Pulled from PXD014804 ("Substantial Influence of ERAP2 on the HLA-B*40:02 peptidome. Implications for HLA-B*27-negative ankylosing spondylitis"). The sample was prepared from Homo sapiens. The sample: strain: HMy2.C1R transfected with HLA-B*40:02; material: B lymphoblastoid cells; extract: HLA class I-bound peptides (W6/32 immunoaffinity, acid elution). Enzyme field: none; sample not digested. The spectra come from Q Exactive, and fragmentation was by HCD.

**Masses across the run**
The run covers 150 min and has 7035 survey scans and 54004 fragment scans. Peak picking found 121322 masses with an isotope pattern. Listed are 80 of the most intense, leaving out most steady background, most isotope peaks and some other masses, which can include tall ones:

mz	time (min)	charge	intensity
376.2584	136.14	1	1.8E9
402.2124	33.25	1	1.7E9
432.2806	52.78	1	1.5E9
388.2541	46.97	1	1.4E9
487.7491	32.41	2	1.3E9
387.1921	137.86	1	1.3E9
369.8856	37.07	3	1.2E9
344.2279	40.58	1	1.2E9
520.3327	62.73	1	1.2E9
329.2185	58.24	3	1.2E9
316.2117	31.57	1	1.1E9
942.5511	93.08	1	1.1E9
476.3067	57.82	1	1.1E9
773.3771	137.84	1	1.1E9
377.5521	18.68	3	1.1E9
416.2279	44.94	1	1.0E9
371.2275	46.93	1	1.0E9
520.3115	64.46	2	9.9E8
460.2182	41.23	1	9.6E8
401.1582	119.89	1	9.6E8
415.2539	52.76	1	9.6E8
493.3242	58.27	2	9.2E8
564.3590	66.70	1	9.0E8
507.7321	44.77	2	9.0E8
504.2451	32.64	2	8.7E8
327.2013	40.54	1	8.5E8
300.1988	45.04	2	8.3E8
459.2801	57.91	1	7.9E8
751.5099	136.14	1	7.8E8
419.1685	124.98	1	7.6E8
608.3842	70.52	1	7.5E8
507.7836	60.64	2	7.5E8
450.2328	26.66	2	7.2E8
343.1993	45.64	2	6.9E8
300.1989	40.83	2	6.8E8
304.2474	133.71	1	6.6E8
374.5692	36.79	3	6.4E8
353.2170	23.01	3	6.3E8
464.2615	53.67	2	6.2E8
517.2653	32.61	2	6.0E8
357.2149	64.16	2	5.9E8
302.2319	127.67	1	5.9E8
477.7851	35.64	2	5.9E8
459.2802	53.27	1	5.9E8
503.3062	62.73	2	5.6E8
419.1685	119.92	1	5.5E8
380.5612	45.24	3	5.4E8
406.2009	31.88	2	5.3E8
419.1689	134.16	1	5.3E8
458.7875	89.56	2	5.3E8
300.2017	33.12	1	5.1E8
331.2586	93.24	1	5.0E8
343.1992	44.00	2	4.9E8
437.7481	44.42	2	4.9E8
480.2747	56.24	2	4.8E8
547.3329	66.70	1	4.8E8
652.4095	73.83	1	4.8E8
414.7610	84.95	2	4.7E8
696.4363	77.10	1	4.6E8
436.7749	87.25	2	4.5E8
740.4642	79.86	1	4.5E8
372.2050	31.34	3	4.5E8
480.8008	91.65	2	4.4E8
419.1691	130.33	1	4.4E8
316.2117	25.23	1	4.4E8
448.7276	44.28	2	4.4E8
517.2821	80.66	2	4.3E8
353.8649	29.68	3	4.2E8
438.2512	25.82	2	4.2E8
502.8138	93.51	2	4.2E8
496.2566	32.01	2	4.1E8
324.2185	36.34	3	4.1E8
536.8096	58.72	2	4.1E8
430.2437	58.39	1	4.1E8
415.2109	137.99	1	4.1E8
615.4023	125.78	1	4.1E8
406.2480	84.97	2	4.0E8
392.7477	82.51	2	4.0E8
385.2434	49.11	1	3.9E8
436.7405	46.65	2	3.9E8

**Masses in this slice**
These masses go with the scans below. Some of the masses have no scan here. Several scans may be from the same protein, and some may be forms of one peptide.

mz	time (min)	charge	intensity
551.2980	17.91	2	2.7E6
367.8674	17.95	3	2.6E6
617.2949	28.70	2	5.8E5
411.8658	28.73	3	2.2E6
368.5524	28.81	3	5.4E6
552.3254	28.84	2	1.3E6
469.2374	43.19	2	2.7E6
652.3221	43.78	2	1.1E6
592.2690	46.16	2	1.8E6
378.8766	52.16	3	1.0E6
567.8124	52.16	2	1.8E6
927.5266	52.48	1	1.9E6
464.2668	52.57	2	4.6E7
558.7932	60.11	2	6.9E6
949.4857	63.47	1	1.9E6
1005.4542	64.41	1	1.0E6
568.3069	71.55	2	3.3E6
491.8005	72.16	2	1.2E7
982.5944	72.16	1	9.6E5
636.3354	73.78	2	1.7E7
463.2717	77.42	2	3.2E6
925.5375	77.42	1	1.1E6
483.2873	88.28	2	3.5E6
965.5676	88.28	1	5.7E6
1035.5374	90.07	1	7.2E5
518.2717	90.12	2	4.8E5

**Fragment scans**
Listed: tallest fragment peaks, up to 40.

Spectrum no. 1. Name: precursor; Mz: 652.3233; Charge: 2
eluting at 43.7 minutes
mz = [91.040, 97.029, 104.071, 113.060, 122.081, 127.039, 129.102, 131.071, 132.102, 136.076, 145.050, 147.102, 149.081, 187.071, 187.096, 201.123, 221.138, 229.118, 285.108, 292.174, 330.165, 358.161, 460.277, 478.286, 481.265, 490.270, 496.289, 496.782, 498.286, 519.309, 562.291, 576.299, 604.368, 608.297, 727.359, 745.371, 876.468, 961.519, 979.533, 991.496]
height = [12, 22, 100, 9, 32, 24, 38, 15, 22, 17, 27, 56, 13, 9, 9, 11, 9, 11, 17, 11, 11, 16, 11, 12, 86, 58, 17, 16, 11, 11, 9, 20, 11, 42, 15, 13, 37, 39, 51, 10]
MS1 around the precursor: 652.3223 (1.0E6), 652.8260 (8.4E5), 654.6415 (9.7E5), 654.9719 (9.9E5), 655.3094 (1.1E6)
Leading candidate: none found

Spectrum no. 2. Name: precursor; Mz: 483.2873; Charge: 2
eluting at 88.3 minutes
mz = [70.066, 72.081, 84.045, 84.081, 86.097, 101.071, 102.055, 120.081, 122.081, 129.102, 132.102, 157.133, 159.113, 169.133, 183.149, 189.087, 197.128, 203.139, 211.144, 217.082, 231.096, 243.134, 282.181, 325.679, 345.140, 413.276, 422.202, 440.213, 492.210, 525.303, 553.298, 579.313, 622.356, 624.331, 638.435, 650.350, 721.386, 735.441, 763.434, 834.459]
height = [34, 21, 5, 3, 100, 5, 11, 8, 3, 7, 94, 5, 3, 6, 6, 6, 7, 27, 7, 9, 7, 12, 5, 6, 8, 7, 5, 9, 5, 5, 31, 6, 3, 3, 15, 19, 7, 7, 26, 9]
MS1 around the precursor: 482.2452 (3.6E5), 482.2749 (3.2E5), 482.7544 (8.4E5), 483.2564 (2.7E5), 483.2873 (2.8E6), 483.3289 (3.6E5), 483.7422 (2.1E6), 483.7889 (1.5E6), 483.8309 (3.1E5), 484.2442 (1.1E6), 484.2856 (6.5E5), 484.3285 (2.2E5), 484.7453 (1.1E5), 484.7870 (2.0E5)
Leading candidate: (-17.03)-QEKAIPLAL (0.99)
From: Probable ATP-dependent RNA helicase DDX56 (DDX56, Q9NY93)
Fragment matches: 86.097 is imm. L/I, 132.102 is y1, 70.066 is imm. P, 553.298 is b5, 203.139 is y2, 763.434 is b7, 650.350 is b6, 102.055 is imm. E, 440.213 is b4, 413.276 is y4, 211.144 is int IP, 735.441 is a7, 183.149 is int IP-CO, 325.679 is b6(2+), 525.303 is a5, 84.045 is a1, 282.181 is int AIP, 101.071 is imm. Q, 422.202 is b4-H2O, 84.081 is imm. K-NH3, 622.356 is a6

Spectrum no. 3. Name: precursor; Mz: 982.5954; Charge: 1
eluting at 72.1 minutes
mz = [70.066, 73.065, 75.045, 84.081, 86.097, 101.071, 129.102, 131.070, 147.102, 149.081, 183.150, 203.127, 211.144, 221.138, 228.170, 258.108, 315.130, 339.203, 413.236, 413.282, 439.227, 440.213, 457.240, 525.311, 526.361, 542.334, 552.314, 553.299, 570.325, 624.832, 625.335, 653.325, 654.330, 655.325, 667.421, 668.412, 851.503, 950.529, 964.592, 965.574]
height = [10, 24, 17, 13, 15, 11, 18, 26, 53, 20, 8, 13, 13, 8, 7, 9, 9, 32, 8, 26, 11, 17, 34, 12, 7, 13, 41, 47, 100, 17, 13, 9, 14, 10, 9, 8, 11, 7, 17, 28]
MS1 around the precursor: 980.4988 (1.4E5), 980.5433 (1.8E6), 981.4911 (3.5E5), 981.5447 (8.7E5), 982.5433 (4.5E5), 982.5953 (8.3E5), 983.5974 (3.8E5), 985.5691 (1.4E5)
Relative to scan 2, this peptide measures about 17.03 Da heavier. The peaks in common include scan 2's y4. Moved by the same mass: that scan's b4 to 457.240, b5 to 570.325.
Leading candidate: QEKAIPLAL (0.99)
From: Probable ATP-dependent RNA helicase DDX56 (DDX56, Q9NY93)
Fragment matches: 570.325 is b5, 553.299 is b5-NH3, 552.314 is b5-H2O, 457.240 is b4, 965.574 is precursor-NH3, 413.282 is y4, 964.592 is precursor-H2O, 440.213 is b4-NH3, 86.097 is imm. L/I, 211.144 is int IP, 542.334 is a5, 84.081 is imm. K-NH3, 439.227 is b4-H2O, 101.071 is a1, 851.503 is b8, 70.066 is imm. P, 258.108 is b2, 183.150 is int IP-CO, 526.361 is y5

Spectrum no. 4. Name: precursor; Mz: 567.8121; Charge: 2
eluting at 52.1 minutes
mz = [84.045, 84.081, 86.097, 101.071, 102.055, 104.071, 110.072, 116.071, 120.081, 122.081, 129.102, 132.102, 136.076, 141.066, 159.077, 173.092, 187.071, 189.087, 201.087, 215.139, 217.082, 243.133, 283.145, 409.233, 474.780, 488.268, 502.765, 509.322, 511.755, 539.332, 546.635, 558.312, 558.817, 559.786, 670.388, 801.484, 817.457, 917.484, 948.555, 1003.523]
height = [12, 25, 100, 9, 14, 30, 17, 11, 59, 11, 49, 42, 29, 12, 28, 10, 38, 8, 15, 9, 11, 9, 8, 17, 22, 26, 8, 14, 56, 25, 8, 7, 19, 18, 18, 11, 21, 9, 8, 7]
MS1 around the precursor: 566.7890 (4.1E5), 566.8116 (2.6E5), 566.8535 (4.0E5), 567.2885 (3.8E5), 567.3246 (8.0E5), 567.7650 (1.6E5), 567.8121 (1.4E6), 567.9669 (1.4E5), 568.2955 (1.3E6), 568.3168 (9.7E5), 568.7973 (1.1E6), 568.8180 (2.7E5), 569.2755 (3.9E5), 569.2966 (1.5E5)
Leading candidate: GEFGKKADGLL (0.90)
From: ER membrane protein complex subunit 1 (EMC1, Q8N766)
Fragment matches: 86.097 is imm. L/I, 120.081 is imm. F, 132.102 is y1, 187.071 is b2, 159.077 is a2, 488.268 is y5, 84.081 is imm. K-NH3, 474.780 is y9(2+), 102.055 is imm. E, 84.045 is imm. E-H2O, 801.484 is y8, 948.555 is y9, 1003.523 is b10

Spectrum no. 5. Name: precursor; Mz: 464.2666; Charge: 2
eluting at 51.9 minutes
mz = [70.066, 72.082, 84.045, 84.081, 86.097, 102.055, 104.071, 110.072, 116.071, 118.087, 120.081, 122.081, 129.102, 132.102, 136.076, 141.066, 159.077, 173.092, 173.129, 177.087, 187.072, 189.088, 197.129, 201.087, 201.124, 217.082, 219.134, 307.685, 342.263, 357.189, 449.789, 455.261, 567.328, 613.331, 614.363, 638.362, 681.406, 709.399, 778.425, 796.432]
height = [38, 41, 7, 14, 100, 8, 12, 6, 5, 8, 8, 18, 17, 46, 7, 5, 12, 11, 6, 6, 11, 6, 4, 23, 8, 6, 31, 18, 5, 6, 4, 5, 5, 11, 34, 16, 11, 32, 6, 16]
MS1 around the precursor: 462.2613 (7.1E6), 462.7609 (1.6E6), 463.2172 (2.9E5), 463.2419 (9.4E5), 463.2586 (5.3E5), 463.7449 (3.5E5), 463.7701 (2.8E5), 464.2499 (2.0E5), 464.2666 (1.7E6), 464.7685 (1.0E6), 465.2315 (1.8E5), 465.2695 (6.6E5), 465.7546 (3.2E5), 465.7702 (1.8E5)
Leading candidate: AERPLAASL (0.99)
From: Transmembrane protein 80 (TMEM80, Q96HE8)
Fragment matches: 86.097 is imm. L/I, 132.102 is y1, 70.066 is imm. P, 709.399 is b7, 219.134 is y2, 201.087 is b2, 638.362 is b6, 796.432 is b8, 159.077 is int AS, 681.406 is a7, 173.092 is a2, 102.055 is imm. E, 201.124 is y2-H2O, 84.045 is imm. E-H2O, 778.425 is b8-H2O, 357.189 is b3, 141.066 is int AS-H2O, 567.328 is b5, 455.261 is precursor-H2O(2+)

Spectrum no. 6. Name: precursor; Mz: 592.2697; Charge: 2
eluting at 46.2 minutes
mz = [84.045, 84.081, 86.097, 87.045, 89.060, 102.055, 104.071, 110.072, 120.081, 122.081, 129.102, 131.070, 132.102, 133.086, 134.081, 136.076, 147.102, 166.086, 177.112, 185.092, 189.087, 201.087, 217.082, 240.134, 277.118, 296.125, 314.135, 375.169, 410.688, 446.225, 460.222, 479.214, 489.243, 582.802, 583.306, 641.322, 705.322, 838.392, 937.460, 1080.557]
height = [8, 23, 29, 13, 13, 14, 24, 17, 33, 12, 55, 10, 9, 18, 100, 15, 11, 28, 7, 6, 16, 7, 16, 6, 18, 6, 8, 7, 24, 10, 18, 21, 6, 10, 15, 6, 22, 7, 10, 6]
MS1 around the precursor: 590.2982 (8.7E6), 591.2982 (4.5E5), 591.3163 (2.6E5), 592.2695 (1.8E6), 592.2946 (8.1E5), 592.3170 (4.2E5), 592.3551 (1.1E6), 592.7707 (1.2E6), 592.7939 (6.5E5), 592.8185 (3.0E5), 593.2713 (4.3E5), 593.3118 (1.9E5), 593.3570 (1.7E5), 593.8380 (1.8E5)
Leading candidate: SENKM(+15.99)VPSEF (0.90)
From: INO80 complex subunit C (INO80C, Q6PI98)
Fragment matches: 120.081 is imm. F, 166.086 is y1, 84.081 is imm. K-NH3, 705.322 is b6, 479.214 is y4, 277.118 is y2-H2O, 217.082 is b2, 189.087 is a2, 102.055 is imm. E, 314.135 is int PSE, 84.045 is imm. E-H2O, 641.322 is b6-CH4SO, 296.125 is int PSE-H2O

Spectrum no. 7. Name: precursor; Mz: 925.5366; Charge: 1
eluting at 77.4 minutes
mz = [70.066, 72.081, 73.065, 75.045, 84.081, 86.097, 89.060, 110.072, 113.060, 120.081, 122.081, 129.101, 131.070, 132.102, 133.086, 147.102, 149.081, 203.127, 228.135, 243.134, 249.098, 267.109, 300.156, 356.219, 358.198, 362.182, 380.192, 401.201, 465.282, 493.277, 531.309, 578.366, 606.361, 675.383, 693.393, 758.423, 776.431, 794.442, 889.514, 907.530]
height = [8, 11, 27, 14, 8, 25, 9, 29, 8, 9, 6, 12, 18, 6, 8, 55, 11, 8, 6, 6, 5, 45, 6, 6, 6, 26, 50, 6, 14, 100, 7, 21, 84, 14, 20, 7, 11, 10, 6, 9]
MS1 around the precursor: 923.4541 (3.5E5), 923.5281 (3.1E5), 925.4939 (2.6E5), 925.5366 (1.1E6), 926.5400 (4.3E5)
Leading candidate: HELLISTL (0.99)
From: Serine/threonine-protein phosphatase 6 regulatory ankyrin repeat subunit C (ANKRD52, Q8NB46)
Fragment matches: 493.277 is b4, 606.361 is b5, 380.192 is b3, 267.109 is b2, 110.072 is imm. H, 86.097 is imm. L/I, 578.366 is a5, 693.393 is b6, 465.282 is a4, 675.383 is b6-H2O, 776.431 is b7-H2O, 794.442 is b7, 907.530 is precursor-H2O, 356.219 is int ELL, 132.102 is y1, 243.134 is int EL

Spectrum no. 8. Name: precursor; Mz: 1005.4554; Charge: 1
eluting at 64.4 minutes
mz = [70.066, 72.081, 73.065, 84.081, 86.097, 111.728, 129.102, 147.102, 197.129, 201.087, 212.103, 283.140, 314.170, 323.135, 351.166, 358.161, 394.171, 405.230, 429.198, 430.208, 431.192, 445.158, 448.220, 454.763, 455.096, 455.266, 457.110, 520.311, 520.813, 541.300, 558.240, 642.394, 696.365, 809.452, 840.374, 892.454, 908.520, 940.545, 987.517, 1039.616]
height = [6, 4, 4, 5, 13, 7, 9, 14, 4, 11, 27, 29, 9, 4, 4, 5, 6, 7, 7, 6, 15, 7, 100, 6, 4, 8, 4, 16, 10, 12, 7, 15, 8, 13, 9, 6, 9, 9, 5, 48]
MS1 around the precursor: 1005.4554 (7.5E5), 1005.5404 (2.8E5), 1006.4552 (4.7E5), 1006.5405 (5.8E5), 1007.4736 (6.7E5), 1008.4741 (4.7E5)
Leading candidate: AEIDEPNAF (0.99)
From: Serine/threonine-protein phosphatase 6 regulatory ankyrin repeat subunit C (ANKRD52, Q8NB46)
Fragment matches: 448.220 is y4, 283.140 is int PNA, 431.192 is y4-NH3, 86.097 is imm. L/I, 201.087 is b2, 314.170 is b3, 840.374 is b8, 558.240 is b5, 429.198 is b4, 70.066 is imm. P, 430.208 is y4-H2O, 358.161 is int EID, 351.166 is y3

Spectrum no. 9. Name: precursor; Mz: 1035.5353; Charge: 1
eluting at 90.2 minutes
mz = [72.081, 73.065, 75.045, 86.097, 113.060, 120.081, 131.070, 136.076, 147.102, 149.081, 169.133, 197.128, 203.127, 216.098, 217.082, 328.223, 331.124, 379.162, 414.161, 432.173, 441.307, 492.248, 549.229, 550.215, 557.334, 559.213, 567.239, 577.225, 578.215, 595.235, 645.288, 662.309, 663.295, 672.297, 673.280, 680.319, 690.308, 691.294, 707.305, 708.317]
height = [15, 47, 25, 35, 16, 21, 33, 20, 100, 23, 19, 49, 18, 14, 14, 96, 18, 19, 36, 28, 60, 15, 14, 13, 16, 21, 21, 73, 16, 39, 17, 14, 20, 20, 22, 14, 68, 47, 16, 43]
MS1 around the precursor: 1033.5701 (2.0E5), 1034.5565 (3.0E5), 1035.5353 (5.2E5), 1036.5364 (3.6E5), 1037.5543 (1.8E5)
Leading candidate: SENTYLPVL (0.99)
From: Ubiquitin-protein ligase E3C (UBE3C, Q15386)
Fragment matches: 328.223 is y3, 577.225 is b5-H2O, 690.308 is b6-H2O, 441.307 is y4, 197.128 is int PV, 691.294 is b6-NH3, 708.317 is b6, 595.235 is b5, 414.161 is b4-H2O, 86.097 is imm. L/I, 432.173 is b4, 567.239 is a5, 136.076 is imm. Y, 169.133 is int PV-CO, 379.162 is int NTY, 331.124 is b3, 578.215 is b5-NH3, 72.081 is imm. V, 492.248 is int NTYL, 680.319 is a6, 217.082 is b2, 216.098 is int NT

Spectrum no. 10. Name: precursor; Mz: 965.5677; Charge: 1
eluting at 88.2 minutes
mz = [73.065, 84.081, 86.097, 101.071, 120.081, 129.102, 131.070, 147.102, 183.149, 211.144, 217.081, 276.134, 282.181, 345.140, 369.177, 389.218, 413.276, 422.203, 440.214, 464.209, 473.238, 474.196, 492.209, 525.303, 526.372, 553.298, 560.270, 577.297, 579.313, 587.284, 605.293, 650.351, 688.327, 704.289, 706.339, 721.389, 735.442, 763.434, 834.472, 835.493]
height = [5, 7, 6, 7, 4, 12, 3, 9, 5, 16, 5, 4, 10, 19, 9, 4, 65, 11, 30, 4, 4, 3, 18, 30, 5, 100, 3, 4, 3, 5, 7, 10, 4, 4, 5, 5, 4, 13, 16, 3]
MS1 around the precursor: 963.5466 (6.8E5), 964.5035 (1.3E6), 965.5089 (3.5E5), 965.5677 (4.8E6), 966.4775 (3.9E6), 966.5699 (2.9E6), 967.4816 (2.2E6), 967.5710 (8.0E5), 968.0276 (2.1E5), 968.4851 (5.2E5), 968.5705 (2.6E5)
Same neutral mass as scan 2, in a different charge state and at about the same time. The peaks in common include scan 2's b4, b5, b6, b7 and y4.
Leading candidate: (-17.03)-QEKAIPLAL (0.99)
From: Probable ATP-dependent RNA helicase DDX56 (DDX56, Q9NY93)
Fragment matches: 553.298 is b5, 413.276 is y4, 440.214 is b4, 525.303 is a5, 211.144 is int IP, 834.472 is b8, 763.434 is b7, 422.203 is b4-H2O, 282.181 is int AIP, 650.351 is b6, 369.177 is b3, 101.071 is imm. Q, 84.081 is imm. K-NH3, 86.097 is imm. L/I, 183.149 is int IP-CO, 735.442 is a7
Likely co-fragmented peptide: SEQFLTEL (1+), giving 217.081 is b2, 345.140 is b3, 492.209 is b4, 605.293 is b5, 706.339 is b6

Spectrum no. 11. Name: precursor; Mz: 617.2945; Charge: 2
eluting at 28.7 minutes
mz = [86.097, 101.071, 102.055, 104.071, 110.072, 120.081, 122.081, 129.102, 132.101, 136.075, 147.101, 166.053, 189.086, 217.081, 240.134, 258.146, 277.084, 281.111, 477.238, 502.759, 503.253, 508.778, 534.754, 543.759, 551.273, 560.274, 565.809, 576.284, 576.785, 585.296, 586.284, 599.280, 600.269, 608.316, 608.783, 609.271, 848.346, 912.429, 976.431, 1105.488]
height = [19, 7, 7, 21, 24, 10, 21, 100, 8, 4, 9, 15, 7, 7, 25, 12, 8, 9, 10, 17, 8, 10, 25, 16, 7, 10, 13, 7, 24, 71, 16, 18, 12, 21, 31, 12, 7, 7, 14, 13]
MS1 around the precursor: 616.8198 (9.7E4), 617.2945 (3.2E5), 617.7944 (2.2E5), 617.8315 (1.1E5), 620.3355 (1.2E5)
Leading candidate: KEKKYEM(+15.99)DF (0.99)
From: Nuclear pore complex protein Nup107 (NUP107, P57740)
Fragment matches: 585.296 is precursor-CH4SO(2+), 608.783 is precursor-NH3(2+), 240.134 is b2-H2O, 534.754 is b8(2+), 976.431 is y7, 1105.488 is y8, 258.146 is b2, 120.081 is imm. F, 477.238 is b7(2+), 281.111 is y2, 102.055 is imm. E, 848.346 is y6, 136.075 is imm. Y

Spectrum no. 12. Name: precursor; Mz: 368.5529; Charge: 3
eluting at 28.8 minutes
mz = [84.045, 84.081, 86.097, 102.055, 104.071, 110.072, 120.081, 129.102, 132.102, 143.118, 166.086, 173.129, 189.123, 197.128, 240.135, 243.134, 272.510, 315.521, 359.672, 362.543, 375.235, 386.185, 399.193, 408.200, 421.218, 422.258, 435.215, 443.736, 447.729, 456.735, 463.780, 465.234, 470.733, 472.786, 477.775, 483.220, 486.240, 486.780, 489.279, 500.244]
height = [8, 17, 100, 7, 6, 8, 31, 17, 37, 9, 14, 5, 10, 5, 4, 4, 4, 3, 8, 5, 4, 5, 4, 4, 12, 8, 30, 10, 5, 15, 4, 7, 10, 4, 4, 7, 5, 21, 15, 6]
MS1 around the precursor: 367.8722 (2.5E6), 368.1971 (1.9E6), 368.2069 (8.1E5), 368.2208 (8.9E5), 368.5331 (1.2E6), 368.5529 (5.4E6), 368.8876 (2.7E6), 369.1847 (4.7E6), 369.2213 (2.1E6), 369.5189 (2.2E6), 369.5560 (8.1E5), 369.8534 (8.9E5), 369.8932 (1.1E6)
Leading candidate: REKTKSLEI (0.90)
From: Zinc finger CCCH domain-containing protein 13 (ZC3H13, Q5T200)
Fragment matches: 86.097 is imm. L/I, 132.102 is y1, 486.780 is b8(2+), 84.081 is imm. K-NH3, 84.045 is imm. E-H2O, 422.258 is b7(2+), 102.055 is imm. E, 362.543 is precursor-H2O(3+), 477.775 is b8-H2O(2+), 243.134 is y2-H2O

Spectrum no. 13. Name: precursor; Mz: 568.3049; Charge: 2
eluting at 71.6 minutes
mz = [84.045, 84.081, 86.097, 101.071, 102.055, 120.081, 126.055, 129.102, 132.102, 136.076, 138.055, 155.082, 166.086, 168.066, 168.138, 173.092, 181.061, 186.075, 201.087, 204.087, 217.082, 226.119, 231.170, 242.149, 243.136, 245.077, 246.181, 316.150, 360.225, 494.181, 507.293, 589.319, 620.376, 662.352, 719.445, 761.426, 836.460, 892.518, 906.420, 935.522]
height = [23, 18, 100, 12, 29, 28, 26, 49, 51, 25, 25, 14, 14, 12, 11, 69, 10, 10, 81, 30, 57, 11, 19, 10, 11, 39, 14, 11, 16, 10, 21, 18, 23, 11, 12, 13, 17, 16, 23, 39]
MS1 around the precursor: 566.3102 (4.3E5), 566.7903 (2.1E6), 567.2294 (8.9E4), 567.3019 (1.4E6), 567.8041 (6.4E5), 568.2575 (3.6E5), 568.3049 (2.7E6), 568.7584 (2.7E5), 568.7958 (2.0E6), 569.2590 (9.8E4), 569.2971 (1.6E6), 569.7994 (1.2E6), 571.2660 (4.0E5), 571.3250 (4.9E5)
Leading candidate: AETDVLFNKV (0.99)
From: PMS1 protein homolog 1 (PMS1, P54277)
Fragment matches: 86.097 is imm. L/I, 201.087 is b2, 173.092 is a2, 935.522 is y8, 102.055 is imm. E, 120.081 is imm. F, 620.376 is y5, 84.045 is imm. E-H2O, 507.293 is y4, 84.081 is imm. K-NH3, 360.225 is y3, 246.181 is y2, 719.445 is y6, 316.150 is int TDV

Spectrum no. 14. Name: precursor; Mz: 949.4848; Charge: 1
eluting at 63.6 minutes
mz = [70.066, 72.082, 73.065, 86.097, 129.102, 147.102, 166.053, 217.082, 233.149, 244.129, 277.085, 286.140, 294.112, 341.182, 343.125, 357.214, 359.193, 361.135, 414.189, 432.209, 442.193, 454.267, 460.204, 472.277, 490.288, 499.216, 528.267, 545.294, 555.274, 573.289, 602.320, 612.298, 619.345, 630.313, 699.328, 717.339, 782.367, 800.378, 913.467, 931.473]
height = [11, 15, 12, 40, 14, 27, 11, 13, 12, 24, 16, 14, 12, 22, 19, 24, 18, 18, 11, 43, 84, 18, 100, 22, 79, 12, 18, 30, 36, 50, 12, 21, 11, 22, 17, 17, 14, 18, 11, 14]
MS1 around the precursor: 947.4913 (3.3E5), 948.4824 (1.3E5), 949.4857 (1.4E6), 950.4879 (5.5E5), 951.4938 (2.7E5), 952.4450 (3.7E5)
Leading candidate: SESGVIGSTL (0.99)
From: Protein lin-54 homolog (LIN54, Q6MZP7)
Fragment matches: 460.204 is b5, 442.193 is b5-H2O, 490.288 is y5, 573.289 is b6, 432.209 is a5, 86.097 is imm. L/I, 555.274 is b6-H2O, 545.294 is a6, 244.129 is int SGV, 357.214 is int SGVI, 630.313 is b7, 472.277 is y5-H2O, 612.298 is b7-H2O, 800.378 is b9-H2O, 361.135 is b4, 359.193 is y4-H2O, 717.339 is b8, 699.328 is b8-H2O, 72.082 is imm. V, 931.473 is precursor-H2O, 217.082 is b2, 233.149 is y2

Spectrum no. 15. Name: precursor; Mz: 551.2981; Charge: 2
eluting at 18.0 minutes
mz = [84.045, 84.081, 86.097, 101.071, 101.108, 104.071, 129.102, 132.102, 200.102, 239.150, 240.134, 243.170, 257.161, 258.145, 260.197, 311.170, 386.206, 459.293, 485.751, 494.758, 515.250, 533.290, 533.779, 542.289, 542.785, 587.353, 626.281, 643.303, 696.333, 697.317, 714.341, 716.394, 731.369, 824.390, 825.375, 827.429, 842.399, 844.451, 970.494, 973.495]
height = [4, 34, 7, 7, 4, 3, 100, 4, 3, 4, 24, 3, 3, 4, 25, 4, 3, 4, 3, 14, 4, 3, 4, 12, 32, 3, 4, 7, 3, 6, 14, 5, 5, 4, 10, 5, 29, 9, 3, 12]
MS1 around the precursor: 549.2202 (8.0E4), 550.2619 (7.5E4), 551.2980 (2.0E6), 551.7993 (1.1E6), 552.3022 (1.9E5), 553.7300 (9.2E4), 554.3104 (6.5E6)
Leading candidate: KEQEQAQKL (0.99)
From: SCY1-like protein 2 (SCYL2, Q6P3W7)
Fragment matches: 84.081 is imm. K-NH3, 542.785 is precursor-NH3(2+), 842.399 is b7, 260.197 is y2, 240.134 is b2-H2O, 714.341 is b6, 542.289 is precursor-H2O(2+), 973.495 is y8, 825.375 is b7-NH3, 844.451 is y7, 643.303 is b5, 86.097 is imm. L/I, 101.071 is imm. Q, 697.317 is b6-NH3, 827.429 is y7-NH3, 716.394 is y6, 459.293 is y4, 132.102 is y1, 84.045 is imm. E-H2O, 258.145 is b2, 626.281 is b5-NH3, 101.108 is a1, 824.390 is b7-H2O, 515.250 is b4, 386.206 is b3, 696.333 is b6-H2O, 200.102 is int QA, 970.494 is b8, 587.353 is y5, 257.161 is int QK, 243.170 is y2-NH3, 485.751 is b8(2+)

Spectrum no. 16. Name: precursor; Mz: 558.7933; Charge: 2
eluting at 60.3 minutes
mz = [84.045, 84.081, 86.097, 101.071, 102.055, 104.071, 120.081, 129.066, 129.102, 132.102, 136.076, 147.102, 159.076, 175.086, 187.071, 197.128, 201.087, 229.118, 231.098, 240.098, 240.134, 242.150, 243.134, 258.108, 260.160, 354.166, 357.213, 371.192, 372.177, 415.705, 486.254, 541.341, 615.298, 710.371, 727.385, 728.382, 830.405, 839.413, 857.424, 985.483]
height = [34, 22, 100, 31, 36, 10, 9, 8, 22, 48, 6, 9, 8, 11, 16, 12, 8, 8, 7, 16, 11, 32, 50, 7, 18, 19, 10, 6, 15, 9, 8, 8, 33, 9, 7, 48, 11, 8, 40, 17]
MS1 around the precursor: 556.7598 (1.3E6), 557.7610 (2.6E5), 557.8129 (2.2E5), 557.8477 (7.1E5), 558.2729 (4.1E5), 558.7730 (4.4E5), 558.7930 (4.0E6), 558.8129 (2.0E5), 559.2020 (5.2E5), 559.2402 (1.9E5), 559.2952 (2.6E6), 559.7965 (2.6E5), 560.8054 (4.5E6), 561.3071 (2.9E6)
Leading candidate: KEVEELEQL (0.99)
From: Zyxin (ZYX, Q15942)
Fragment matches: 86.097 is imm. L/I, 243.134 is y2-NH3, 132.102 is y1, 728.382 is b6, 857.424 is b7, 102.055 is imm. E, 84.045 is imm. E-H2O, 615.298 is b5, 242.150 is y2-H2O, 101.071 is imm. Q, 84.081 is imm. K-NH3, 260.160 is y2, 985.483 is b8, 240.098 is int EQ-H2O, 372.177 is y3-NH3, 240.134 is b2-H2O, 357.213 is b3, 710.371 is b6-H2O, 229.118 is int EV, 486.254 is b4, 839.413 is b7-H2O, 258.108 is int EQ, 371.192 is y3-H2O

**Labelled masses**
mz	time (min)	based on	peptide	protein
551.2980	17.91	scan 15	KEQEQAQKL	SCYL2
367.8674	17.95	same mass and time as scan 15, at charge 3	KEQEQAQKL	SCYL2
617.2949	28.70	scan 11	KEKKYEM(+15.99)DF	NUP107
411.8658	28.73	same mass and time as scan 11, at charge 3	KEKKYEM(+15.99)DF	NUP107
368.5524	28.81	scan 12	REKTKSLEI	ZC3H13
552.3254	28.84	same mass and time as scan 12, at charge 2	REKTKSLEI	ZC3H13
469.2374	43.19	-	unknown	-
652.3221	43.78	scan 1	unknown	-
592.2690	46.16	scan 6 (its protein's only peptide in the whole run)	SENKM(+15.99)VPSEF	INO80C (rests on one peptide)
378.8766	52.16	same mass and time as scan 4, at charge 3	GEFGKKADGLL	EMC1
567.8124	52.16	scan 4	GEFGKKADGLL	EMC1
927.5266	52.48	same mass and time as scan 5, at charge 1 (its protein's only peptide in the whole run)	AERPLAASL	TMEM80 (rests on one peptide)
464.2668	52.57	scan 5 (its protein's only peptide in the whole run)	AERPLAASL	TMEM80 (rests on one peptide)
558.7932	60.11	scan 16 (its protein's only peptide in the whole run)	KEVEELEQL	ZYX (rests on one peptide)
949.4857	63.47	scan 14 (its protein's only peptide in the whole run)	SESGVIGSTL	LIN54 (rests on one peptide)
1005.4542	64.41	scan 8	AEIDEPNAF	ANKRD52
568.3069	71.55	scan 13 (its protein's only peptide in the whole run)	AETDVLFNKV	PMS1 (rests on one peptide)
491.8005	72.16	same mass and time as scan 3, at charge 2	QEKAIPLAL	DDX56
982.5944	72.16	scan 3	QEKAIPLAL	DDX56
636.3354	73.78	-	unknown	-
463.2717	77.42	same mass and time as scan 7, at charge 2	HELLISTL	ANKRD52
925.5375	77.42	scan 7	HELLISTL	ANKRD52
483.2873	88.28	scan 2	(-17.03)-QEKAIPLAL	DDX56
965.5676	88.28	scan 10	(-17.03)-QEKAIPLAL	DDX56
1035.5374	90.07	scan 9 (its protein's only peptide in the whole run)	SENTYLPVL	UBE3C (rests on one peptide)
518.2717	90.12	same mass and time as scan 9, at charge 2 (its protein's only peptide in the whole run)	SENTYLPVL	UBE3C (rests on one peptide)

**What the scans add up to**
- Scans 7 and 8: 2 peptides of Serine/threonine-protein phosphatase 6 regulatory ankyrin repeat subunit C (ANKRD52, Q8NB46). These scans cover residues 230-238 and 351-358 of its 1076 residues.